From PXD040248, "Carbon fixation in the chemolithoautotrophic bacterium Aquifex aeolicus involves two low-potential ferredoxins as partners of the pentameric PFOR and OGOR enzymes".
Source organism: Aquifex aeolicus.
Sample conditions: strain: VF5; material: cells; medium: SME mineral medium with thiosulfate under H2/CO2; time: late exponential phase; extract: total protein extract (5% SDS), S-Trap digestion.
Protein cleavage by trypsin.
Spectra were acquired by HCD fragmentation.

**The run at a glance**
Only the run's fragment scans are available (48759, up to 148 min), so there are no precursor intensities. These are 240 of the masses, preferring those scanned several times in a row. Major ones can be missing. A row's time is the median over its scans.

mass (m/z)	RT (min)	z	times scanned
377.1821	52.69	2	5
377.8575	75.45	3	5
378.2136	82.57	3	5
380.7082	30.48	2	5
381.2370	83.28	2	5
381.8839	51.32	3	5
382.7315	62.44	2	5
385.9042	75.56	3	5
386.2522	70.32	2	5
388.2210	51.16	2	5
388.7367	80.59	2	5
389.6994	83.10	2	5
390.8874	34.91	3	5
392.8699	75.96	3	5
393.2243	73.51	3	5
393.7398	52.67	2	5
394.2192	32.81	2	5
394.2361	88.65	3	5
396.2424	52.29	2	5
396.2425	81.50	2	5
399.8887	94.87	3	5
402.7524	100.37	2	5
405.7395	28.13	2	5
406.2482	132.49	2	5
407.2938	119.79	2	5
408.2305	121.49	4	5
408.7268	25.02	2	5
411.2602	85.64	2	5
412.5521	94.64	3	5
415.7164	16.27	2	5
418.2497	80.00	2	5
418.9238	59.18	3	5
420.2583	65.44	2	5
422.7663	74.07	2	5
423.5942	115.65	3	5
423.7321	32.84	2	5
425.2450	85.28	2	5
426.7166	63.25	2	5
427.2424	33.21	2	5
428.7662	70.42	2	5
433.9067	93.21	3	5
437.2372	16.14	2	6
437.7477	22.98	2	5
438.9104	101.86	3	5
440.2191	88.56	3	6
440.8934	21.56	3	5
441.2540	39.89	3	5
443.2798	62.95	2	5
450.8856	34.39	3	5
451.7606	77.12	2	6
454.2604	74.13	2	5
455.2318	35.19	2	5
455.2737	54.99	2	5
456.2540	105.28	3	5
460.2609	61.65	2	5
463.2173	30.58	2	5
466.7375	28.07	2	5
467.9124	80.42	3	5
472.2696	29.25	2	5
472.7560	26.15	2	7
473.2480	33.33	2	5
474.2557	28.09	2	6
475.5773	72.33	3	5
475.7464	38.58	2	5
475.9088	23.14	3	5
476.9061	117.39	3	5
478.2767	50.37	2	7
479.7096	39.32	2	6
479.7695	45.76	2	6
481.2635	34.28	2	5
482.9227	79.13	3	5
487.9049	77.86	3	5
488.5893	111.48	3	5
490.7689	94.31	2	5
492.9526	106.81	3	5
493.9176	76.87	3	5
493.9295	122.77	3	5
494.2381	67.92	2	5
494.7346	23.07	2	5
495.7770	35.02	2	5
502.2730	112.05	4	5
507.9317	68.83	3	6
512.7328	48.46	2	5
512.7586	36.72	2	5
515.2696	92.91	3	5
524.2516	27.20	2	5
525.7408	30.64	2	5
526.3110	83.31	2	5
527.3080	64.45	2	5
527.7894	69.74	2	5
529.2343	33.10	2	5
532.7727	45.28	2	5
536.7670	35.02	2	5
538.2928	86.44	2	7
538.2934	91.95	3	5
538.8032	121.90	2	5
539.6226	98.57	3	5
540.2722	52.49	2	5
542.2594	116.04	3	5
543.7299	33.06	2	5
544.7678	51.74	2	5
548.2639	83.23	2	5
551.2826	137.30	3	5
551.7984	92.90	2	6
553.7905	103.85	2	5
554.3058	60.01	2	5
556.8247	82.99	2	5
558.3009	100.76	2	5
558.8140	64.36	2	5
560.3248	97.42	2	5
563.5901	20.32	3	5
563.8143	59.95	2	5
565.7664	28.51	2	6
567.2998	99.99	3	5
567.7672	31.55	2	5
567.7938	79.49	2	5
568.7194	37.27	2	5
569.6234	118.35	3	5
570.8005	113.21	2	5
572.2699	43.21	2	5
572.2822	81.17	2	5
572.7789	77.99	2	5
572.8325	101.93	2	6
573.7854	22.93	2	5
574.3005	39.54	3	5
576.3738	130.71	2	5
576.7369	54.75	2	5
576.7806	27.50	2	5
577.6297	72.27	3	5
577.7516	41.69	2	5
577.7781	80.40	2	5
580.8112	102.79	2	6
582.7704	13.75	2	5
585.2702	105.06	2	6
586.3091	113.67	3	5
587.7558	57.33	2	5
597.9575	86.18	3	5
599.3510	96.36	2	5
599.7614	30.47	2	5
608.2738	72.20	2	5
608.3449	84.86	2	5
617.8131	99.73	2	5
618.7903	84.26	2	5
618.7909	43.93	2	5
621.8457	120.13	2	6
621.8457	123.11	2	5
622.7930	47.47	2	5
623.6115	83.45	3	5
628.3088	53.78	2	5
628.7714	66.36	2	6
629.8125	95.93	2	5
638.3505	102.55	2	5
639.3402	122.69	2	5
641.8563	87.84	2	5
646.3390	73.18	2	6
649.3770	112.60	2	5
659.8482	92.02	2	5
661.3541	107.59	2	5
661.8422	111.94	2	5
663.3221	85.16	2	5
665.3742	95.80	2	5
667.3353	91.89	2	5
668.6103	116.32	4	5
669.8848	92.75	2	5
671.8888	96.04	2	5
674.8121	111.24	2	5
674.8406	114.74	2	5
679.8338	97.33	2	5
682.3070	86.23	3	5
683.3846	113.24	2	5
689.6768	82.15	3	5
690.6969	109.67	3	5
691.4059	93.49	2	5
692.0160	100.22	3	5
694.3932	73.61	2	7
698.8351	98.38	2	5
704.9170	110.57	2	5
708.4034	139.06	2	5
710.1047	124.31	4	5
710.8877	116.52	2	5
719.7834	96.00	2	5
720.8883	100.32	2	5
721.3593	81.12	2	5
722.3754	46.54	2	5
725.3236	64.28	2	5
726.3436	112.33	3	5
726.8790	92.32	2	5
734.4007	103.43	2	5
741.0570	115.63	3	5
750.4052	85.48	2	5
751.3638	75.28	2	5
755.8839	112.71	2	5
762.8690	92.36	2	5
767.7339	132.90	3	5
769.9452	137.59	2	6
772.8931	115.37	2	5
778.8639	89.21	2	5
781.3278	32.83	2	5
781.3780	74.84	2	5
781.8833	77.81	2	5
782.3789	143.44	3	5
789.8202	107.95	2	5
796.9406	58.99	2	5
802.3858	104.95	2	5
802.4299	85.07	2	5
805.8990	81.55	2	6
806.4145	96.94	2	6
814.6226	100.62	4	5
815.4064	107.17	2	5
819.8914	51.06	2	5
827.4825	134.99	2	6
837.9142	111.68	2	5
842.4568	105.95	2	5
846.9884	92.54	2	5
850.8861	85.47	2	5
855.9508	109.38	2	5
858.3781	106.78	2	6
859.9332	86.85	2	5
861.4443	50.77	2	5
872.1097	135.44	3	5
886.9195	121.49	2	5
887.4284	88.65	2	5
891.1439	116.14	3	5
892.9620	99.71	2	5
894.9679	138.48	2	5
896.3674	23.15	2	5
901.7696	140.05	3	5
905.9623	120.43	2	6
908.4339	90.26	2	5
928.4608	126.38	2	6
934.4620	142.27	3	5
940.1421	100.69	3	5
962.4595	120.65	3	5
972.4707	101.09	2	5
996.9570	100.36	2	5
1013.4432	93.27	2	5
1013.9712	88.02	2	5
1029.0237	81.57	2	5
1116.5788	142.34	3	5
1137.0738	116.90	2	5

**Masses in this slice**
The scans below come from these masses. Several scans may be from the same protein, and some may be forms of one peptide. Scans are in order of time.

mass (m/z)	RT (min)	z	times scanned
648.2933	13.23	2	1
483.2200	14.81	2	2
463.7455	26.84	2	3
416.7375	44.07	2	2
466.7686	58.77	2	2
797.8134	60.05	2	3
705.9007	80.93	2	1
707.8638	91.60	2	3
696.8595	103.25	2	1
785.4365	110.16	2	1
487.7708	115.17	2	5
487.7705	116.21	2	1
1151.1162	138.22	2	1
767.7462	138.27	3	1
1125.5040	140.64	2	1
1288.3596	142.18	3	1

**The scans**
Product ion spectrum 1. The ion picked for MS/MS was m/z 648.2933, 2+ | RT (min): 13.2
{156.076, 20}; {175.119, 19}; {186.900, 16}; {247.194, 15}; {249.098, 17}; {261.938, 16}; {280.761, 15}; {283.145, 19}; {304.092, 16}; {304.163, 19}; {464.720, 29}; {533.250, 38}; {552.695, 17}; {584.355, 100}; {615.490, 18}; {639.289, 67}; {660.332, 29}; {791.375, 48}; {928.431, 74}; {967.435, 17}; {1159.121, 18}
What it could be:
#1 ETHHMINEER (prob. 99%)
Annotation:
175.119	y1 +R
304.163	y2 +E
660.332	y5 +INE
791.375	y6 +M
928.431	y7 +H
464.720	y7²⁺
533.250	y8²⁺ +H
639.289	p-H2O²⁺

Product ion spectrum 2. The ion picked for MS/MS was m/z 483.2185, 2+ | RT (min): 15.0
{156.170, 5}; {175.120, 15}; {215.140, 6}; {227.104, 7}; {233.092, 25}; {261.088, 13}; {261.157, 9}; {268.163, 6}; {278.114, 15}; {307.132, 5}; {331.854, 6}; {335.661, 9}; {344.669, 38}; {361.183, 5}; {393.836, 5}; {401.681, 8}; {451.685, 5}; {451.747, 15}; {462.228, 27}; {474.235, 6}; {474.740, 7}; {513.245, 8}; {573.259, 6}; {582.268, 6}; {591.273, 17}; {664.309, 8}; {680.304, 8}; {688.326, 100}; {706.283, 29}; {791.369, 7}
What it could be:
#1 YNPETGER (prob. 99%)
Annotation:
175.120	y1 +R
361.183	y3 +GE
462.228	y4 +T
591.273	y5 +E
688.326	y6 +P
344.669	y6²⁺
278.114	b2 +YN
573.259	y5-H2O
335.661	y6-H2O²⁺
261.088	b2-NH3
227.104	PE internal

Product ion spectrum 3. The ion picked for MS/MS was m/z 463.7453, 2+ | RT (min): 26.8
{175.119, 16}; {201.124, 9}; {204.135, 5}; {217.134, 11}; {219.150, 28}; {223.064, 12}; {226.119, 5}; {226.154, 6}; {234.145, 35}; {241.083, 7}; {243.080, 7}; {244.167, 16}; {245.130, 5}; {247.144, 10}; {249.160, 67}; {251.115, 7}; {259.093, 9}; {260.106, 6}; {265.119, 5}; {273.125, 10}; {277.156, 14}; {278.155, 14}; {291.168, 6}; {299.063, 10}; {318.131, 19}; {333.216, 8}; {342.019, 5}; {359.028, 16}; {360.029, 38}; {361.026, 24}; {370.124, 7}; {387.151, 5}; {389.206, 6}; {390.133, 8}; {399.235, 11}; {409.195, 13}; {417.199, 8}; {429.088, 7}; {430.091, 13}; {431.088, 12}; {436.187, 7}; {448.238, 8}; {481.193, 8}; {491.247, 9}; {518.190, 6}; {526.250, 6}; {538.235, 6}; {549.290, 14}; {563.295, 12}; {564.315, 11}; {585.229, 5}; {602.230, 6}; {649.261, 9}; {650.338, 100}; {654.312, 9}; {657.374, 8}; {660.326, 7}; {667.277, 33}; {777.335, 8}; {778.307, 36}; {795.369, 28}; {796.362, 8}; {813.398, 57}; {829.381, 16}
What it could be:
#1 IYTTDVSK (prob. 99%)
Annotation:
234.145	y2 +SK
333.216	y3 +V
448.238	y4 +D
549.290	y5 +T
650.338	y6 +T
813.398	y7 +Y
277.156	b2 +IY
796.362	y7-NH3
249.160	a2
318.131	TTD internal
417.199	TTDV internal
481.193	YTTD internal

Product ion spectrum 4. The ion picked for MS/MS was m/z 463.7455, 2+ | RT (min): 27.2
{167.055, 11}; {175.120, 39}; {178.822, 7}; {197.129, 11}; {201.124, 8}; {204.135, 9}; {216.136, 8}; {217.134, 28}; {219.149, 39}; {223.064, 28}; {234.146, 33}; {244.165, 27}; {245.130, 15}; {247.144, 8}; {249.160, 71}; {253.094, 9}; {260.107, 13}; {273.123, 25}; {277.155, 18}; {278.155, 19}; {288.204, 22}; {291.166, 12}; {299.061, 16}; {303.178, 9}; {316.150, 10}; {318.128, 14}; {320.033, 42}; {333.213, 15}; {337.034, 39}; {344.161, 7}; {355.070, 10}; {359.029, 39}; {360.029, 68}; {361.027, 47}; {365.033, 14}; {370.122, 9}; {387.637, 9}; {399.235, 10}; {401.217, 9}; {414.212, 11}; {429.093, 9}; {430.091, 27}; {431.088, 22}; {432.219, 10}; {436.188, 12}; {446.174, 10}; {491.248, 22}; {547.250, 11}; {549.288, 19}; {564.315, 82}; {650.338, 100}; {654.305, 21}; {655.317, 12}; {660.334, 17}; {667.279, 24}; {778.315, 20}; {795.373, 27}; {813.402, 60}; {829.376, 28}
Same precursor as scan 3 and at about the same time. Shared peaks include scan 3's b2, y2, y3, y5, y6 and y7.
What it could be:
#1 IYTTDVSK (prob. 99%)
Annotation:
234.146	y2 +SK
333.213	y3 +V
549.288	y5 +TD
650.338	y6 +T
813.402	y7 +Y
277.155	b2 +IY
216.136	y2-H2O
249.160	a2
316.150	TDV internal
318.128	TTD internal

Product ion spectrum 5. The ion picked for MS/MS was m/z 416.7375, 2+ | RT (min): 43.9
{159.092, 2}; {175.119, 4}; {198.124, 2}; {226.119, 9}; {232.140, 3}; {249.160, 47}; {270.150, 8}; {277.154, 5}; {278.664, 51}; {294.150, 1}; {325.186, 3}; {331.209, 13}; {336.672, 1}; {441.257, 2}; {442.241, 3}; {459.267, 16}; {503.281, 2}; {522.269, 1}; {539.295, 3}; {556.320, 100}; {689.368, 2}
What it could be:
#1 YIPQVGR (prob. 99%)
Annotation:
175.119	y1 +R
232.140	y2 +G
331.209	y3 +V
459.267	y4 +Q
556.320	y5 +P
278.664	y5²⁺
277.154	b2 +YI
441.257	y4-H2O
442.241	y4-NH3
539.295	y5-NH3
270.150	y5-NH3²⁺
249.160	a2
198.124	PQ-CO internal
226.119	PQ internal
325.186	PQV internal

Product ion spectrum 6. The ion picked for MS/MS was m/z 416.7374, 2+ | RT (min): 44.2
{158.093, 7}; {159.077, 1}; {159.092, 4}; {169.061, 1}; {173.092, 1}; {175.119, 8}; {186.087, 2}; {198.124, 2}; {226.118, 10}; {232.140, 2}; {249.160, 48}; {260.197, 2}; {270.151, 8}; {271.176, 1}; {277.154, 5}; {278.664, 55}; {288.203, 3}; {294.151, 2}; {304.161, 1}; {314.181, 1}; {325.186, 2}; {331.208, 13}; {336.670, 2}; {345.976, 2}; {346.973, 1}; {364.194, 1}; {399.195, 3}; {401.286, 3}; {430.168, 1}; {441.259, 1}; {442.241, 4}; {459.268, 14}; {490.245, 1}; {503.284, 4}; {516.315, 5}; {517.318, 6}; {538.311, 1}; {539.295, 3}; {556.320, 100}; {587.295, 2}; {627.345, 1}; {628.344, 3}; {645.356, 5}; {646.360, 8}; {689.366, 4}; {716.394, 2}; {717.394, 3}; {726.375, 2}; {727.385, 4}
Same precursor as scan 5 and at about the same time. The peaks in common include scan 5's b2, y1, y2, y3, y4, y5 and y5²⁺.
What it could be:
#1 YIPQVGR (prob. 99%)
Annotation:
175.119	y1 +R
232.140	y2 +G
331.208	y3 +V
459.268	y4 +Q
556.320	y5 +P
278.664	y5²⁺
277.154	b2 +YI
158.093	y1-NH3
314.181	y3-NH3
441.259	y4-H2O
442.241	y4-NH3
539.295	y5-NH3
270.151	y5-NH3²⁺
249.160	a2
198.124	PQ-CO internal
226.118	PQ internal
325.186	PQV internal
Further peaks fit a co-eluting peptide: NAEDLIR, 2+, precursor 415.72. Ions: b2 186.087, y2 288.203, y3 401.286, y4 516.315, y5 645.356, y6 716.394

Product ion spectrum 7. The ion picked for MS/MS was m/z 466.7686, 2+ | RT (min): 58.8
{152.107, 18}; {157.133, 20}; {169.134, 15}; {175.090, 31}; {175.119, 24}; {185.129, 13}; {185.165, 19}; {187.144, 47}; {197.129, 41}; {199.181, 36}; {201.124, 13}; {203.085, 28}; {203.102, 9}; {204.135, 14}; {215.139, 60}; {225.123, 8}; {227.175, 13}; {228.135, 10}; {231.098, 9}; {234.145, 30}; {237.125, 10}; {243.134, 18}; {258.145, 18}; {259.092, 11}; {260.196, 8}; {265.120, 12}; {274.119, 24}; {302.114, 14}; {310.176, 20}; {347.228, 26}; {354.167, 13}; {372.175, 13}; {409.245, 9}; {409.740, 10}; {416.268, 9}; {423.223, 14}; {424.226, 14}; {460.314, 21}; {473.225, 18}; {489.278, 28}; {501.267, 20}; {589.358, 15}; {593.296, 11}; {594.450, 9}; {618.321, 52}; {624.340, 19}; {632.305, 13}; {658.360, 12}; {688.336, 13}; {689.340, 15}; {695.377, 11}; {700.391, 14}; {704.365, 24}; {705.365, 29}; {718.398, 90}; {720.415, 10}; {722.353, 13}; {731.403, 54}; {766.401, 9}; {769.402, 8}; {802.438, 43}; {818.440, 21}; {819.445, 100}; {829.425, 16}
What it could be:
#1 LTEELLSK (prob. 99%)
Annotation:
234.145	y2 +SK
347.228	y3 +L
460.314	y4 +L
589.358	y5 +E
718.398	y6 +E
819.445	y7 +T
215.139	b2 +LT
473.225	b4 +EE
700.391	y6-H2O
197.129	b2-H2O
187.144	a2
354.167	EEL-H2O internal
372.175	EEL internal

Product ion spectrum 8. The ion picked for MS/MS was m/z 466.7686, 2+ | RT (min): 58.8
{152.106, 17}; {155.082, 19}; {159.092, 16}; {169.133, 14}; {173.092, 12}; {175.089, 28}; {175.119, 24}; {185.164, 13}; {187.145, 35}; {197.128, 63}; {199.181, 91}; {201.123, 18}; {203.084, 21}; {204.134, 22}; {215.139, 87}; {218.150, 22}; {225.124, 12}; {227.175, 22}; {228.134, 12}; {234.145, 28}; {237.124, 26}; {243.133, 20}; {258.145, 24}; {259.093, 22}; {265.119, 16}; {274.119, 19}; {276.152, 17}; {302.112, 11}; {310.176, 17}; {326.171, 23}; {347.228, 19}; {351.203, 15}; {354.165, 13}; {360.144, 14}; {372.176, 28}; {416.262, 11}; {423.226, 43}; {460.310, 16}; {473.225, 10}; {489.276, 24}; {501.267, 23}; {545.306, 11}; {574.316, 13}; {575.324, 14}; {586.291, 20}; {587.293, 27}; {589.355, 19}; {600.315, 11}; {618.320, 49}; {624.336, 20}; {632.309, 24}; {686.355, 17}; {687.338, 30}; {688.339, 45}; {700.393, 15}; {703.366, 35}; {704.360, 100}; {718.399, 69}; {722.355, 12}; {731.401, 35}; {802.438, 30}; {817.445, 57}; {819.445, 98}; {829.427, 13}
Same precursor as scan 7 and at about the same time. The peaks in common include scan 7's b2, b4, y2, y3, y4, y5, y6 and y7.
What it could be:
#1 LTEELLSK (prob. 99%)
Annotation:
234.145	y2 +SK
347.228	y3 +L
460.310	y4 +L
589.355	y5 +E
718.399	y6 +E
819.445	y7 +T
215.139	b2 +LT
473.225	b4 +EE
700.393	y6-H2O
197.128	b2-H2O
326.171	b3-H2O
187.145	a2
354.165	EEL-H2O internal
372.176	EEL internal

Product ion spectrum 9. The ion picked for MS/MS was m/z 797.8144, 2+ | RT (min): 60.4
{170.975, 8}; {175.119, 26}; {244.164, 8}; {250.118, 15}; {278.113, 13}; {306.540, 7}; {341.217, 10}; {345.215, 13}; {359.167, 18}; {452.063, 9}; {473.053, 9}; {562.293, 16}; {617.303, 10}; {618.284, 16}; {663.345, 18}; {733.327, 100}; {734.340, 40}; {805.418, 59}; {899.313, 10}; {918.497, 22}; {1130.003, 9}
What it could be: no peptide assigned

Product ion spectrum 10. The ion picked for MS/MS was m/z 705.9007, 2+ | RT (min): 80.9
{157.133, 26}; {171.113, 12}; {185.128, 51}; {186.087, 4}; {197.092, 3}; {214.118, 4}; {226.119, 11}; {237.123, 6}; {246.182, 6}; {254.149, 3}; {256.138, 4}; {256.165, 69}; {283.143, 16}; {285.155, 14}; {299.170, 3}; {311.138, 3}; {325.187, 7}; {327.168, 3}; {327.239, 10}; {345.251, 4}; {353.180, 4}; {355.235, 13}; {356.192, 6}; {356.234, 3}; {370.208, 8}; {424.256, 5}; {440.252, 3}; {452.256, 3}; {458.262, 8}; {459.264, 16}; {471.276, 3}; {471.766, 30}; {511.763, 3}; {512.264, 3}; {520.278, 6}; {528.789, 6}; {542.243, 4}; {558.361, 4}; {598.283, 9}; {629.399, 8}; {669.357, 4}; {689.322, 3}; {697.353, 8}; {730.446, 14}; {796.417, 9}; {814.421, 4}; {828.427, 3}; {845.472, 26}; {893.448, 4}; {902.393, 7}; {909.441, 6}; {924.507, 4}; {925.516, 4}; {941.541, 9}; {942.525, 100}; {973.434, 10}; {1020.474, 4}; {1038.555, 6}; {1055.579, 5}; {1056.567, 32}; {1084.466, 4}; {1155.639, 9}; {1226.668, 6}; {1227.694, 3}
What it could be:
#1 AIAVNPN[Deamidated]TANVVVK (prob. 99%)
Annotation:
246.182	y2 +VK
345.251	y3 +V
558.361	y5 +NV
629.399	y6 +A
730.446	y7 +T
845.472	y8 +N[Deamidated]
942.525	y9 +P
471.766	y9²⁺
1056.567	y10 +N
528.789	y10²⁺
1155.639	y11 +V
1226.668	y12 +A
185.128	b2 +AI
256.165	b3 +A
355.235	b4 +V
327.239	y3-H2O
924.507	y9-H2O
1038.555	y10-H2O
520.278	y10-NH3²⁺
157.133	a2
171.113	AV internal
186.087	AN internal
214.118	VN internal
285.155	AVN internal
598.283	PN[Deamidated]TANV internal
925.516	y9-H2O 13C

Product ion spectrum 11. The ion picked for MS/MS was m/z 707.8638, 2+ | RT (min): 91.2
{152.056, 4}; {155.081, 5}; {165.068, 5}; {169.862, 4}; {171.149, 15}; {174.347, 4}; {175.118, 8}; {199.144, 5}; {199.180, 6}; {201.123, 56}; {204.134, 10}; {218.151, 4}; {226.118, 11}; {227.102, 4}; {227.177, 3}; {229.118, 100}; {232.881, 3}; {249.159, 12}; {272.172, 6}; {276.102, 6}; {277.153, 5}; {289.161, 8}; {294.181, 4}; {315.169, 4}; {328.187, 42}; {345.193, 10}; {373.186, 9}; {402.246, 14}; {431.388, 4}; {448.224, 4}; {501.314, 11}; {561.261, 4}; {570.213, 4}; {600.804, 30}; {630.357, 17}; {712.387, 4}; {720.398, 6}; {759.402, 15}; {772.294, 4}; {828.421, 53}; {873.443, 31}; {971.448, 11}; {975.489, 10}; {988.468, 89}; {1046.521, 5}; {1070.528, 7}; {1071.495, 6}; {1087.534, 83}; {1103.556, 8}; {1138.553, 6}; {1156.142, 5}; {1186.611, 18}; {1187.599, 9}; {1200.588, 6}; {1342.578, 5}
What it could be:
#1 DLVVDNEEVINR (prob. 99%)
Annotation:
175.118	y1 +R
289.161	y2 +N
402.246	y3 +I
501.314	y4 +V
630.357	y5 +E
759.402	y6 +E
873.443	y7 +N
988.468	y8 +D
1087.534	y9 +V
1186.611	y10 +V
229.118	b2 +DL
328.187	b3 +V
971.448	y8-NH3
201.123	a2
171.149	VV-CO internal
199.144	VV internal

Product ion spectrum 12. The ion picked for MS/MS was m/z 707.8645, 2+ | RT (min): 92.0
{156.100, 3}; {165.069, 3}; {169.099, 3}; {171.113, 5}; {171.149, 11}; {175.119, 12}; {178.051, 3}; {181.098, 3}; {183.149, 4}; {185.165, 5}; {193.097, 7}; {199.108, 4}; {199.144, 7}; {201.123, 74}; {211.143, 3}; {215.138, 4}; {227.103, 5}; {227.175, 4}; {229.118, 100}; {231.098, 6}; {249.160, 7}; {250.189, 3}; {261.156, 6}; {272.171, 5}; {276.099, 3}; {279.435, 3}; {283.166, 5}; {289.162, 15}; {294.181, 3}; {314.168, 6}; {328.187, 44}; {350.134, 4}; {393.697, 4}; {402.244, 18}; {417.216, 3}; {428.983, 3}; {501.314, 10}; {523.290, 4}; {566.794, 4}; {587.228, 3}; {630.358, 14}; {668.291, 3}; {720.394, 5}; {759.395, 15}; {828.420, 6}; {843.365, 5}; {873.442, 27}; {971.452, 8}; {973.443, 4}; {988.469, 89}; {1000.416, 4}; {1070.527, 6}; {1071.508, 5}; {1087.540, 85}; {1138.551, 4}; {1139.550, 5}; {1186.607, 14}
Same precursor as scan 11. Recurring here: that scan's y3, y4, y5, y6, y7, y8, y9 and y10.
What it could be:
#1 DLVVDNEEVINR (prob. 99%)
Annotation:
175.119	y1 +R
289.162	y2 +N
402.244	y3 +I
501.314	y4 +V
630.358	y5 +E
759.395	y6 +E
873.442	y7 +N
988.469	y8 +D
1087.540	y9 +V
1186.607	y10 +V
229.118	b2 +DL
328.187	b3 +V
971.452	y8-NH3
201.123	a2
171.149	VV-CO internal
199.144	VV internal

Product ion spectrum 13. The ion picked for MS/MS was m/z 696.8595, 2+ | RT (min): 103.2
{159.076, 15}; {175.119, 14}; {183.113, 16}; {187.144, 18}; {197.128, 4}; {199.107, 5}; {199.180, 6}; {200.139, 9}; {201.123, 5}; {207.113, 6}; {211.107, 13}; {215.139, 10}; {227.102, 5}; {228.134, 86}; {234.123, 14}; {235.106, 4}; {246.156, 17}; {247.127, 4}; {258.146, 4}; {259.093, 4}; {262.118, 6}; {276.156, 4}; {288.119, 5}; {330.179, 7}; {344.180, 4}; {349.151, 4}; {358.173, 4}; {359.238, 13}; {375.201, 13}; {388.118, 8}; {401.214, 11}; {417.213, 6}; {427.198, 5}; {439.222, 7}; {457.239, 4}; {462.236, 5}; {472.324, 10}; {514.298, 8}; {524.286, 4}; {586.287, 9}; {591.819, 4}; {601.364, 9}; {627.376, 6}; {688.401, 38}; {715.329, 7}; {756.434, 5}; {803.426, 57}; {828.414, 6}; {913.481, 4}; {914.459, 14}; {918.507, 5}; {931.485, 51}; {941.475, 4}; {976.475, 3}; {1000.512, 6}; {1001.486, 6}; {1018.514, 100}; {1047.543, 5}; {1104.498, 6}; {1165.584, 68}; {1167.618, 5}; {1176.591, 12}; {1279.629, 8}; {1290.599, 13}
What it could be:
#1 LNFSQDSEILAR (prob. 99%)
Annotation:
175.119	y1 +R
246.156	y2 +A
359.238	y3 +L
472.324	y4 +I
601.364	y5 +E
688.401	y6 +S
803.426	y7 +D
931.485	y8 +Q
1018.514	y9 +S
1165.584	y10 +F
1279.629	y11 +N
228.134	b2 +LN
375.201	b3 +F
462.236	b4 +S
913.481	y8-H2O
914.459	y8-NH3
457.239	y8-H2O²⁺
1000.512	y9-H2O
1001.486	y9-NH3
211.107	b2-NH3
358.173	b3-NH3
200.139	a2
207.113	FS-CO internal
234.123	NF-CO internal
235.106	FS internal
262.118	NF internal
349.151	NFS internal
Further peaks fit a co-eluting peptide: SAEEM[Oxidation]IEFYEK, 2+, precursor 696.30. Ions: b2 159.076, y2 276.156, b3 288.119, y3 439.222, y4 586.287, y5 715.329, y6 828.414, y8 1104.498

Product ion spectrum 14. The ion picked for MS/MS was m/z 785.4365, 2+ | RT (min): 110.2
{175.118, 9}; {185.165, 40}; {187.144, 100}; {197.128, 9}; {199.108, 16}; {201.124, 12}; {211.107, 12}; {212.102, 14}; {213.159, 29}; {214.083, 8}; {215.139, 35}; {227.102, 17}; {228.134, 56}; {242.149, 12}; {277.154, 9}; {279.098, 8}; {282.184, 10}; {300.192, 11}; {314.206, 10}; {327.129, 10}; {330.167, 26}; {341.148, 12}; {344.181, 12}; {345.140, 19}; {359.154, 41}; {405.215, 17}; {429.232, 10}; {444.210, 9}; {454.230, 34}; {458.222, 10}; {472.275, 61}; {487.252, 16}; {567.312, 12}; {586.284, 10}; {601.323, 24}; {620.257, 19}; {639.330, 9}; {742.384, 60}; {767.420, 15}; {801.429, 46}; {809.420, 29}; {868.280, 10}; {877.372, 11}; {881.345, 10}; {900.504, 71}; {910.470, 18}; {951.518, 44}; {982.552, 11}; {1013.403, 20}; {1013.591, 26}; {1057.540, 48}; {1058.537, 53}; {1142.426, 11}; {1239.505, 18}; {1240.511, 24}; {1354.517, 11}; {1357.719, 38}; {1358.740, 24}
What it could be:
#1 VLSEQIVTVEPLDK (prob. 99%)
Annotation:
472.275	y4
601.323	y5 +E
801.429	y7 +TV
900.504	y8 +V
1013.591	y9 +I
1357.719	y12 +SEQ
213.159	b2 +VL
300.192	b3 +S
429.232	b4 +E
282.184	b3-H2O
185.165	a2
314.206	IVT internal
327.129	SEQ-H2O internal
330.167	LSE internal
345.140	SEQ internal
458.222	LSEQ internal

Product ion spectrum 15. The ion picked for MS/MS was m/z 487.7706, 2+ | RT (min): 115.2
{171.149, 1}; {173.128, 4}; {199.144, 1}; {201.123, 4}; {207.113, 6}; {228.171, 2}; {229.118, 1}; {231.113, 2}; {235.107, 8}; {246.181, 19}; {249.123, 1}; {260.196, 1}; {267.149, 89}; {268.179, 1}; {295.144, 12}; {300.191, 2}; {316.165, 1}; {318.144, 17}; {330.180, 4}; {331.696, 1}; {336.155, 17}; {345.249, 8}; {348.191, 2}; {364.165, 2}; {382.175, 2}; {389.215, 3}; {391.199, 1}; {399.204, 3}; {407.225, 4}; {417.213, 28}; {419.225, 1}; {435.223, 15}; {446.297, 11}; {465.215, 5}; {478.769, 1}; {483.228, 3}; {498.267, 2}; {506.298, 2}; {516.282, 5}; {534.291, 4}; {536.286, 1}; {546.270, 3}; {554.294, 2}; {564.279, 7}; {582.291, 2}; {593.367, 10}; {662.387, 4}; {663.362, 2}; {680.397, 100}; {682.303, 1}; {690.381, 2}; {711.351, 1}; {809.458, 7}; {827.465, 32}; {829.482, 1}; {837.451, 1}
What it could be:
#1 FFSFTVVK (prob. 99%)
Annotation:
246.181	y2 +VK
345.249	y3 +V
446.297	y4 +T
593.367	y5 +F
680.397	y6 +S
827.465	y7 +F
295.144	b2 +FF
382.175	b3 +S
228.171	y2-H2O
662.387	y6-H2O
331.696	y6-H2O²⁺
809.458	y7-H2O
364.165	b3-H2O
711.351	b6-H2O
267.149	a2
478.769	p-H2O²⁺
171.149	VV-CO internal
173.128	TV-CO internal
199.144	VV internal
201.123	TV internal
207.113	FS-CO internal
231.113	FT-H2O internal
235.107	FS internal
249.123	FT internal
300.191	TVV internal
318.144	SFT-H2O internal
330.180	FTV-H2O internal
336.155	SFT internal
348.191	FTV internal
435.223	SFTV internal

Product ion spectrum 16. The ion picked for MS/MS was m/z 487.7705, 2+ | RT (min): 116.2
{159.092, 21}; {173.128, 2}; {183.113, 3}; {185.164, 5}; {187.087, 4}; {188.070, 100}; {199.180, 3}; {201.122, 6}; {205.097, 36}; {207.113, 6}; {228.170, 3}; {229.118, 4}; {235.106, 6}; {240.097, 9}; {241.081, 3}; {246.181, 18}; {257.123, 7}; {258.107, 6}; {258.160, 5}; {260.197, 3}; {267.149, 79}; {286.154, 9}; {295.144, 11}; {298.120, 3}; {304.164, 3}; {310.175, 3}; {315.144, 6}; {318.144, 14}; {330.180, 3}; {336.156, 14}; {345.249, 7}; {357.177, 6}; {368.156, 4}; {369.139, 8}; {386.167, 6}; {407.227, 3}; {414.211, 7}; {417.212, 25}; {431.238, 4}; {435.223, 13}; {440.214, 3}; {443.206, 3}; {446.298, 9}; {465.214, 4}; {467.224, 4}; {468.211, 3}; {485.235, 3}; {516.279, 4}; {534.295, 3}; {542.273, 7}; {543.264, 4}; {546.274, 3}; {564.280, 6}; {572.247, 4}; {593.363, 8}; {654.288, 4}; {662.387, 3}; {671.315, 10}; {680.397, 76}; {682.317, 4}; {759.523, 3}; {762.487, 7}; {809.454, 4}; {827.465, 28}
Same precursor as scan 15. Shared peaks include that scan's b2, y2, y3, y4, y5, y6 and y7.
What it could be:
#1 FFSFTVVK (prob. 99%)
Annotation:
246.181	y2 +VK
345.249	y3 +V
446.298	y4 +T
593.363	y5 +F
680.397	y6 +S
827.465	y7 +F
295.144	b2 +FF
228.170	y2-H2O
662.387	y6-H2O
809.454	y7-H2O
267.149	a2
318.144	SFT-H2O internal
336.156	SFT internal
435.223	SFTV internal

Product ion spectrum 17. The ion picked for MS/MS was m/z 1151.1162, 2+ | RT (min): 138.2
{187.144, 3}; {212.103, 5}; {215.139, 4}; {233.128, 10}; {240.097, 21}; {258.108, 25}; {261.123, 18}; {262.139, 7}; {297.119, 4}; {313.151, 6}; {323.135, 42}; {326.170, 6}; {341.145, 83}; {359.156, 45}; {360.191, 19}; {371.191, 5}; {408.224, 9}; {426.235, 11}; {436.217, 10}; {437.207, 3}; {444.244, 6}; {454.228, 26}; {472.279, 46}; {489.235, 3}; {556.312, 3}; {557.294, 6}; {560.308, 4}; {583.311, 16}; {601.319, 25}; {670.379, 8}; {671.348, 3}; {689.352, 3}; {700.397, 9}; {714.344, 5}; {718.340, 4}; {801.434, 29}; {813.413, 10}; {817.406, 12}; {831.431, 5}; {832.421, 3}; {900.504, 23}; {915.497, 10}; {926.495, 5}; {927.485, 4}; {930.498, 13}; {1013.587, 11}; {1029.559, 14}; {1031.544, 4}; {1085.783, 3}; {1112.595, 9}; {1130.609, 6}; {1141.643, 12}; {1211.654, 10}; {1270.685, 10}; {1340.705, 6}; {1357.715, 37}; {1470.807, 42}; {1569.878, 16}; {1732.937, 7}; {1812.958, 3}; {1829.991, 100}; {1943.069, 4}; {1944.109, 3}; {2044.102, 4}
Compared with scan 14, this peptide measures about 731.36 Da heavier. Shared peaks include scan 14's y4, y5, y7, y8, y9 and y12. Shifted by that mass: scan 14's b3 to 1031.544 (b9 here).
What it could be:
#1 EQTLPYVLSEQIVTVEPLDK (prob. 99%)
Annotation:
262.139	y2 +DK
472.279	y4 +PL
601.319	y5 +E
801.434	y7 +TV
900.504	y8 +V
1013.587	y9 +I
1141.643	y10 +Q
1270.685	y11 +E
1357.715	y12 +S
1470.807	y13 +L
1569.878	y14 +V
1732.937	y15 +Y
1829.991	y16 +P
915.497	y16²⁺
1943.069	y17 +L
2044.102	y18 +T
258.108	b2 +EQ
359.156	b3 +T
831.431	b7
1031.544	b9 +LS
583.311	y5-H2O
1340.705	y12-NH3
240.097	b2-H2O
341.145	b3-H2O
454.228	b4-H2O
714.344	b6-H2O
813.413	b7-H2O
926.495	b8-H2O
927.485	b8-NH3
187.144	TL-CO internal
215.139	TL internal
233.128	PY-CO internal
261.123	PY internal
326.170	VEP internal
360.191	PYV internal
371.191	EQI internal
560.308	PYVLS internal
689.352	PYVLSE internal

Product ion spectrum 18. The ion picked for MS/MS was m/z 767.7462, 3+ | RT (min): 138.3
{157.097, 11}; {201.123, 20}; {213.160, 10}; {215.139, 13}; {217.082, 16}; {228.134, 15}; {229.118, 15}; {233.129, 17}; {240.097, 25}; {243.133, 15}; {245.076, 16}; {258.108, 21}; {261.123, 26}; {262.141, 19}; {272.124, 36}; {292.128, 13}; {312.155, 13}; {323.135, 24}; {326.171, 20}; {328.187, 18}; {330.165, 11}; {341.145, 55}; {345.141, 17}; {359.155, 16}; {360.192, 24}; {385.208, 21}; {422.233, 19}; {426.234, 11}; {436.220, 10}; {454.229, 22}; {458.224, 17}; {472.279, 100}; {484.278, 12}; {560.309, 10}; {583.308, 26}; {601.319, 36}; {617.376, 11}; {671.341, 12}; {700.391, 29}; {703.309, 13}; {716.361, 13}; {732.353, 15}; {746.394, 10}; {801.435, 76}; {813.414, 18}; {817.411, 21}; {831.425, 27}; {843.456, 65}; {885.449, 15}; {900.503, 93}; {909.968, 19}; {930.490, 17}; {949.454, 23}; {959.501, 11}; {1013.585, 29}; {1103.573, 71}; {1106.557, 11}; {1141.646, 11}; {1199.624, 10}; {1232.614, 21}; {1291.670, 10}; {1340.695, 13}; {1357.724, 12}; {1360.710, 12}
Same neutral mass as scan 17, in a different charge state and at about the same time. Recurring here: scan 17's y2, y4, y5, y7, y8, y9, y10 and y12.
What it could be:
#1 EQTLPYVLSEQIVTVEPLDK (prob. 99%)
Annotation:
262.141	y2 +DK
472.279	y4 +PL
601.319	y5 +E
700.391	y6 +V
801.435	y7 +T
900.503	y8 +V
1013.585	y9 +I
1141.646	y10 +Q
1357.724	y12 +SE
258.108	b2 +EQ
359.155	b3 +T
732.353	b6 +LPY
831.425	b7 +V
583.308	y5-H2O
1340.695	y12-NH3
240.097	b2-H2O
341.145	b3-H2O
454.229	b4-H2O
813.414	b7-H2O
201.123	LS internal
213.160	VL internal
215.139	TL internal
217.082	SE internal
229.118	VE internal
233.129	PY-CO internal
261.123	PY internal
312.155	LSE-H2O internal
326.171	VEP internal
330.165	LSE internal
345.141	SEQ internal
360.192	PYV internal
458.224	LSEQ internal
560.309	PYVLS internal

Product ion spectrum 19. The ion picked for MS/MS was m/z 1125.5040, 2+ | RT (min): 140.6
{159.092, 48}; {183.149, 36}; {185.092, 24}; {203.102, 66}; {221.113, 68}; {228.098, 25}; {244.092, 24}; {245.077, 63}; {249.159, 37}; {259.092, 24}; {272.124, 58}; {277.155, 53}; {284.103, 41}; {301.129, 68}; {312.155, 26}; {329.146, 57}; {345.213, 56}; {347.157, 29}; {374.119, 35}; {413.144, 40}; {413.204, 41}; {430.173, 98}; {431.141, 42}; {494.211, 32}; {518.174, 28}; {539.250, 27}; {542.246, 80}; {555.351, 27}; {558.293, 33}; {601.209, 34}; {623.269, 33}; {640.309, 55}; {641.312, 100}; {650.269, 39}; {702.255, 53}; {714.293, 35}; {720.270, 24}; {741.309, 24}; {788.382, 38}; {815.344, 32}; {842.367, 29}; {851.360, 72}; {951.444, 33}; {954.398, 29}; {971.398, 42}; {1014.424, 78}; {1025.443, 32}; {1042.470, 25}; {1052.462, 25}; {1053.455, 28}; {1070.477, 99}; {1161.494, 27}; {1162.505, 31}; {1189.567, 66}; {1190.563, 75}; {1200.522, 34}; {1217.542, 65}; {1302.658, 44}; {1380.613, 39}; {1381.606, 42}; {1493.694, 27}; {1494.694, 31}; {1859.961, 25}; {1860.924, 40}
What it could be: no confident match

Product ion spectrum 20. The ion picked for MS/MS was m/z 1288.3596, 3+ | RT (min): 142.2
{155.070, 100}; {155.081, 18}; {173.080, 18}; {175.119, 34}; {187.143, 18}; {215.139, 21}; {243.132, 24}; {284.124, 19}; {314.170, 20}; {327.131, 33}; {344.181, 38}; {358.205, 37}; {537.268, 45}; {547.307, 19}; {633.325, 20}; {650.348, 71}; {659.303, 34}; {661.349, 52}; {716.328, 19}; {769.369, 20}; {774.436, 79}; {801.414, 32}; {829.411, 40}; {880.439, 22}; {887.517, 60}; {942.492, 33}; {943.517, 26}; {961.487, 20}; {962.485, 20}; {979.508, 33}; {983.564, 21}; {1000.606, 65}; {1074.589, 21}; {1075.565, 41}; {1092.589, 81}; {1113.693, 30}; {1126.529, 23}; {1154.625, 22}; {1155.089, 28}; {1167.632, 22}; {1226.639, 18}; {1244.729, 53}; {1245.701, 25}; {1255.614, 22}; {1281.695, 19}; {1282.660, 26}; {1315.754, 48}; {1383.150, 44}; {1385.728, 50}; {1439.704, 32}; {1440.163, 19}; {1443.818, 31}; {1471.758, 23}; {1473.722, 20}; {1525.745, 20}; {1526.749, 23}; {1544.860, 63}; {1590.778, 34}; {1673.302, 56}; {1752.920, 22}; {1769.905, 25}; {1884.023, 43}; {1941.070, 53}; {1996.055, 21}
What it could be: no reliable match
Seems to contain ions of: TLEVPDNPIIPFIEGDGIGPEITQAMLLIINTAVEK, 3+, precursor 1287.70. Ions: b2 215.139, b3 344.181, y5 547.307, y6 661.349, b7 769.369, y7 774.436, y8 887.517, b9 979.508, y9 1000.606, b10 1092.589, y10 1113.693, y11 1244.729, y13 1443.818, y18 1941.070

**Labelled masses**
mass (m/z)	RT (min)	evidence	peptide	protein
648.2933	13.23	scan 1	ETHHMINEER	ldhA
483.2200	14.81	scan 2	YNPETGER	frdB1
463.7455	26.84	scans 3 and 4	IYTTDVSK	ldhA
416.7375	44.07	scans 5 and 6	YIPQVGR	aq_142
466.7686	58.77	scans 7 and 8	LTEELLSK	ldhA
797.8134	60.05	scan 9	no label	-
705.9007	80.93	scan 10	AIAVNPN[Deamidated]TANVVVK	aq_142
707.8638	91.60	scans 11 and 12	DLVVDNEEVINR	frdB1
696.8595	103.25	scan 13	LNFSQDSEILAR	ldhA
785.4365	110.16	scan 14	VLSEQIVTVEPLDK	frdB1
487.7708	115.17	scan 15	FFSFTVVK	aq_142
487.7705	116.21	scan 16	FFSFTVVK	aq_142
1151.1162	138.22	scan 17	EQTLPYVLSEQIVTVEPLDK	frdB1
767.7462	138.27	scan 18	EQTLPYVLSEQIVTVEPLDK	frdB1
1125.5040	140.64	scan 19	no label	-
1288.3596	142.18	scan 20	no label	-

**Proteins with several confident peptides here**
- Scans 1, 3, 4, 7, 8 and 13: 4 peptides of D-lactate dehydrogenase (ldhA, O66939). These scans cover residues 27-34, 54-61, 126-137 and 207-216 of its 334 residues.
- Scans 2, 11, 12, 14, 17 and 18: 4 peptides of succinate dehydrogenase (frdB1, O66828). These scans cover residues 13-20, 78-97 and 103-114 of its 230 residues.
- Scans 5, 6, 10, 15 and 16: 3 peptides of Uncharacterized protein aq_142 (aq_142, O66537). These scans cover residues 97-110, 120-127 and 140-146 of its 146 residues.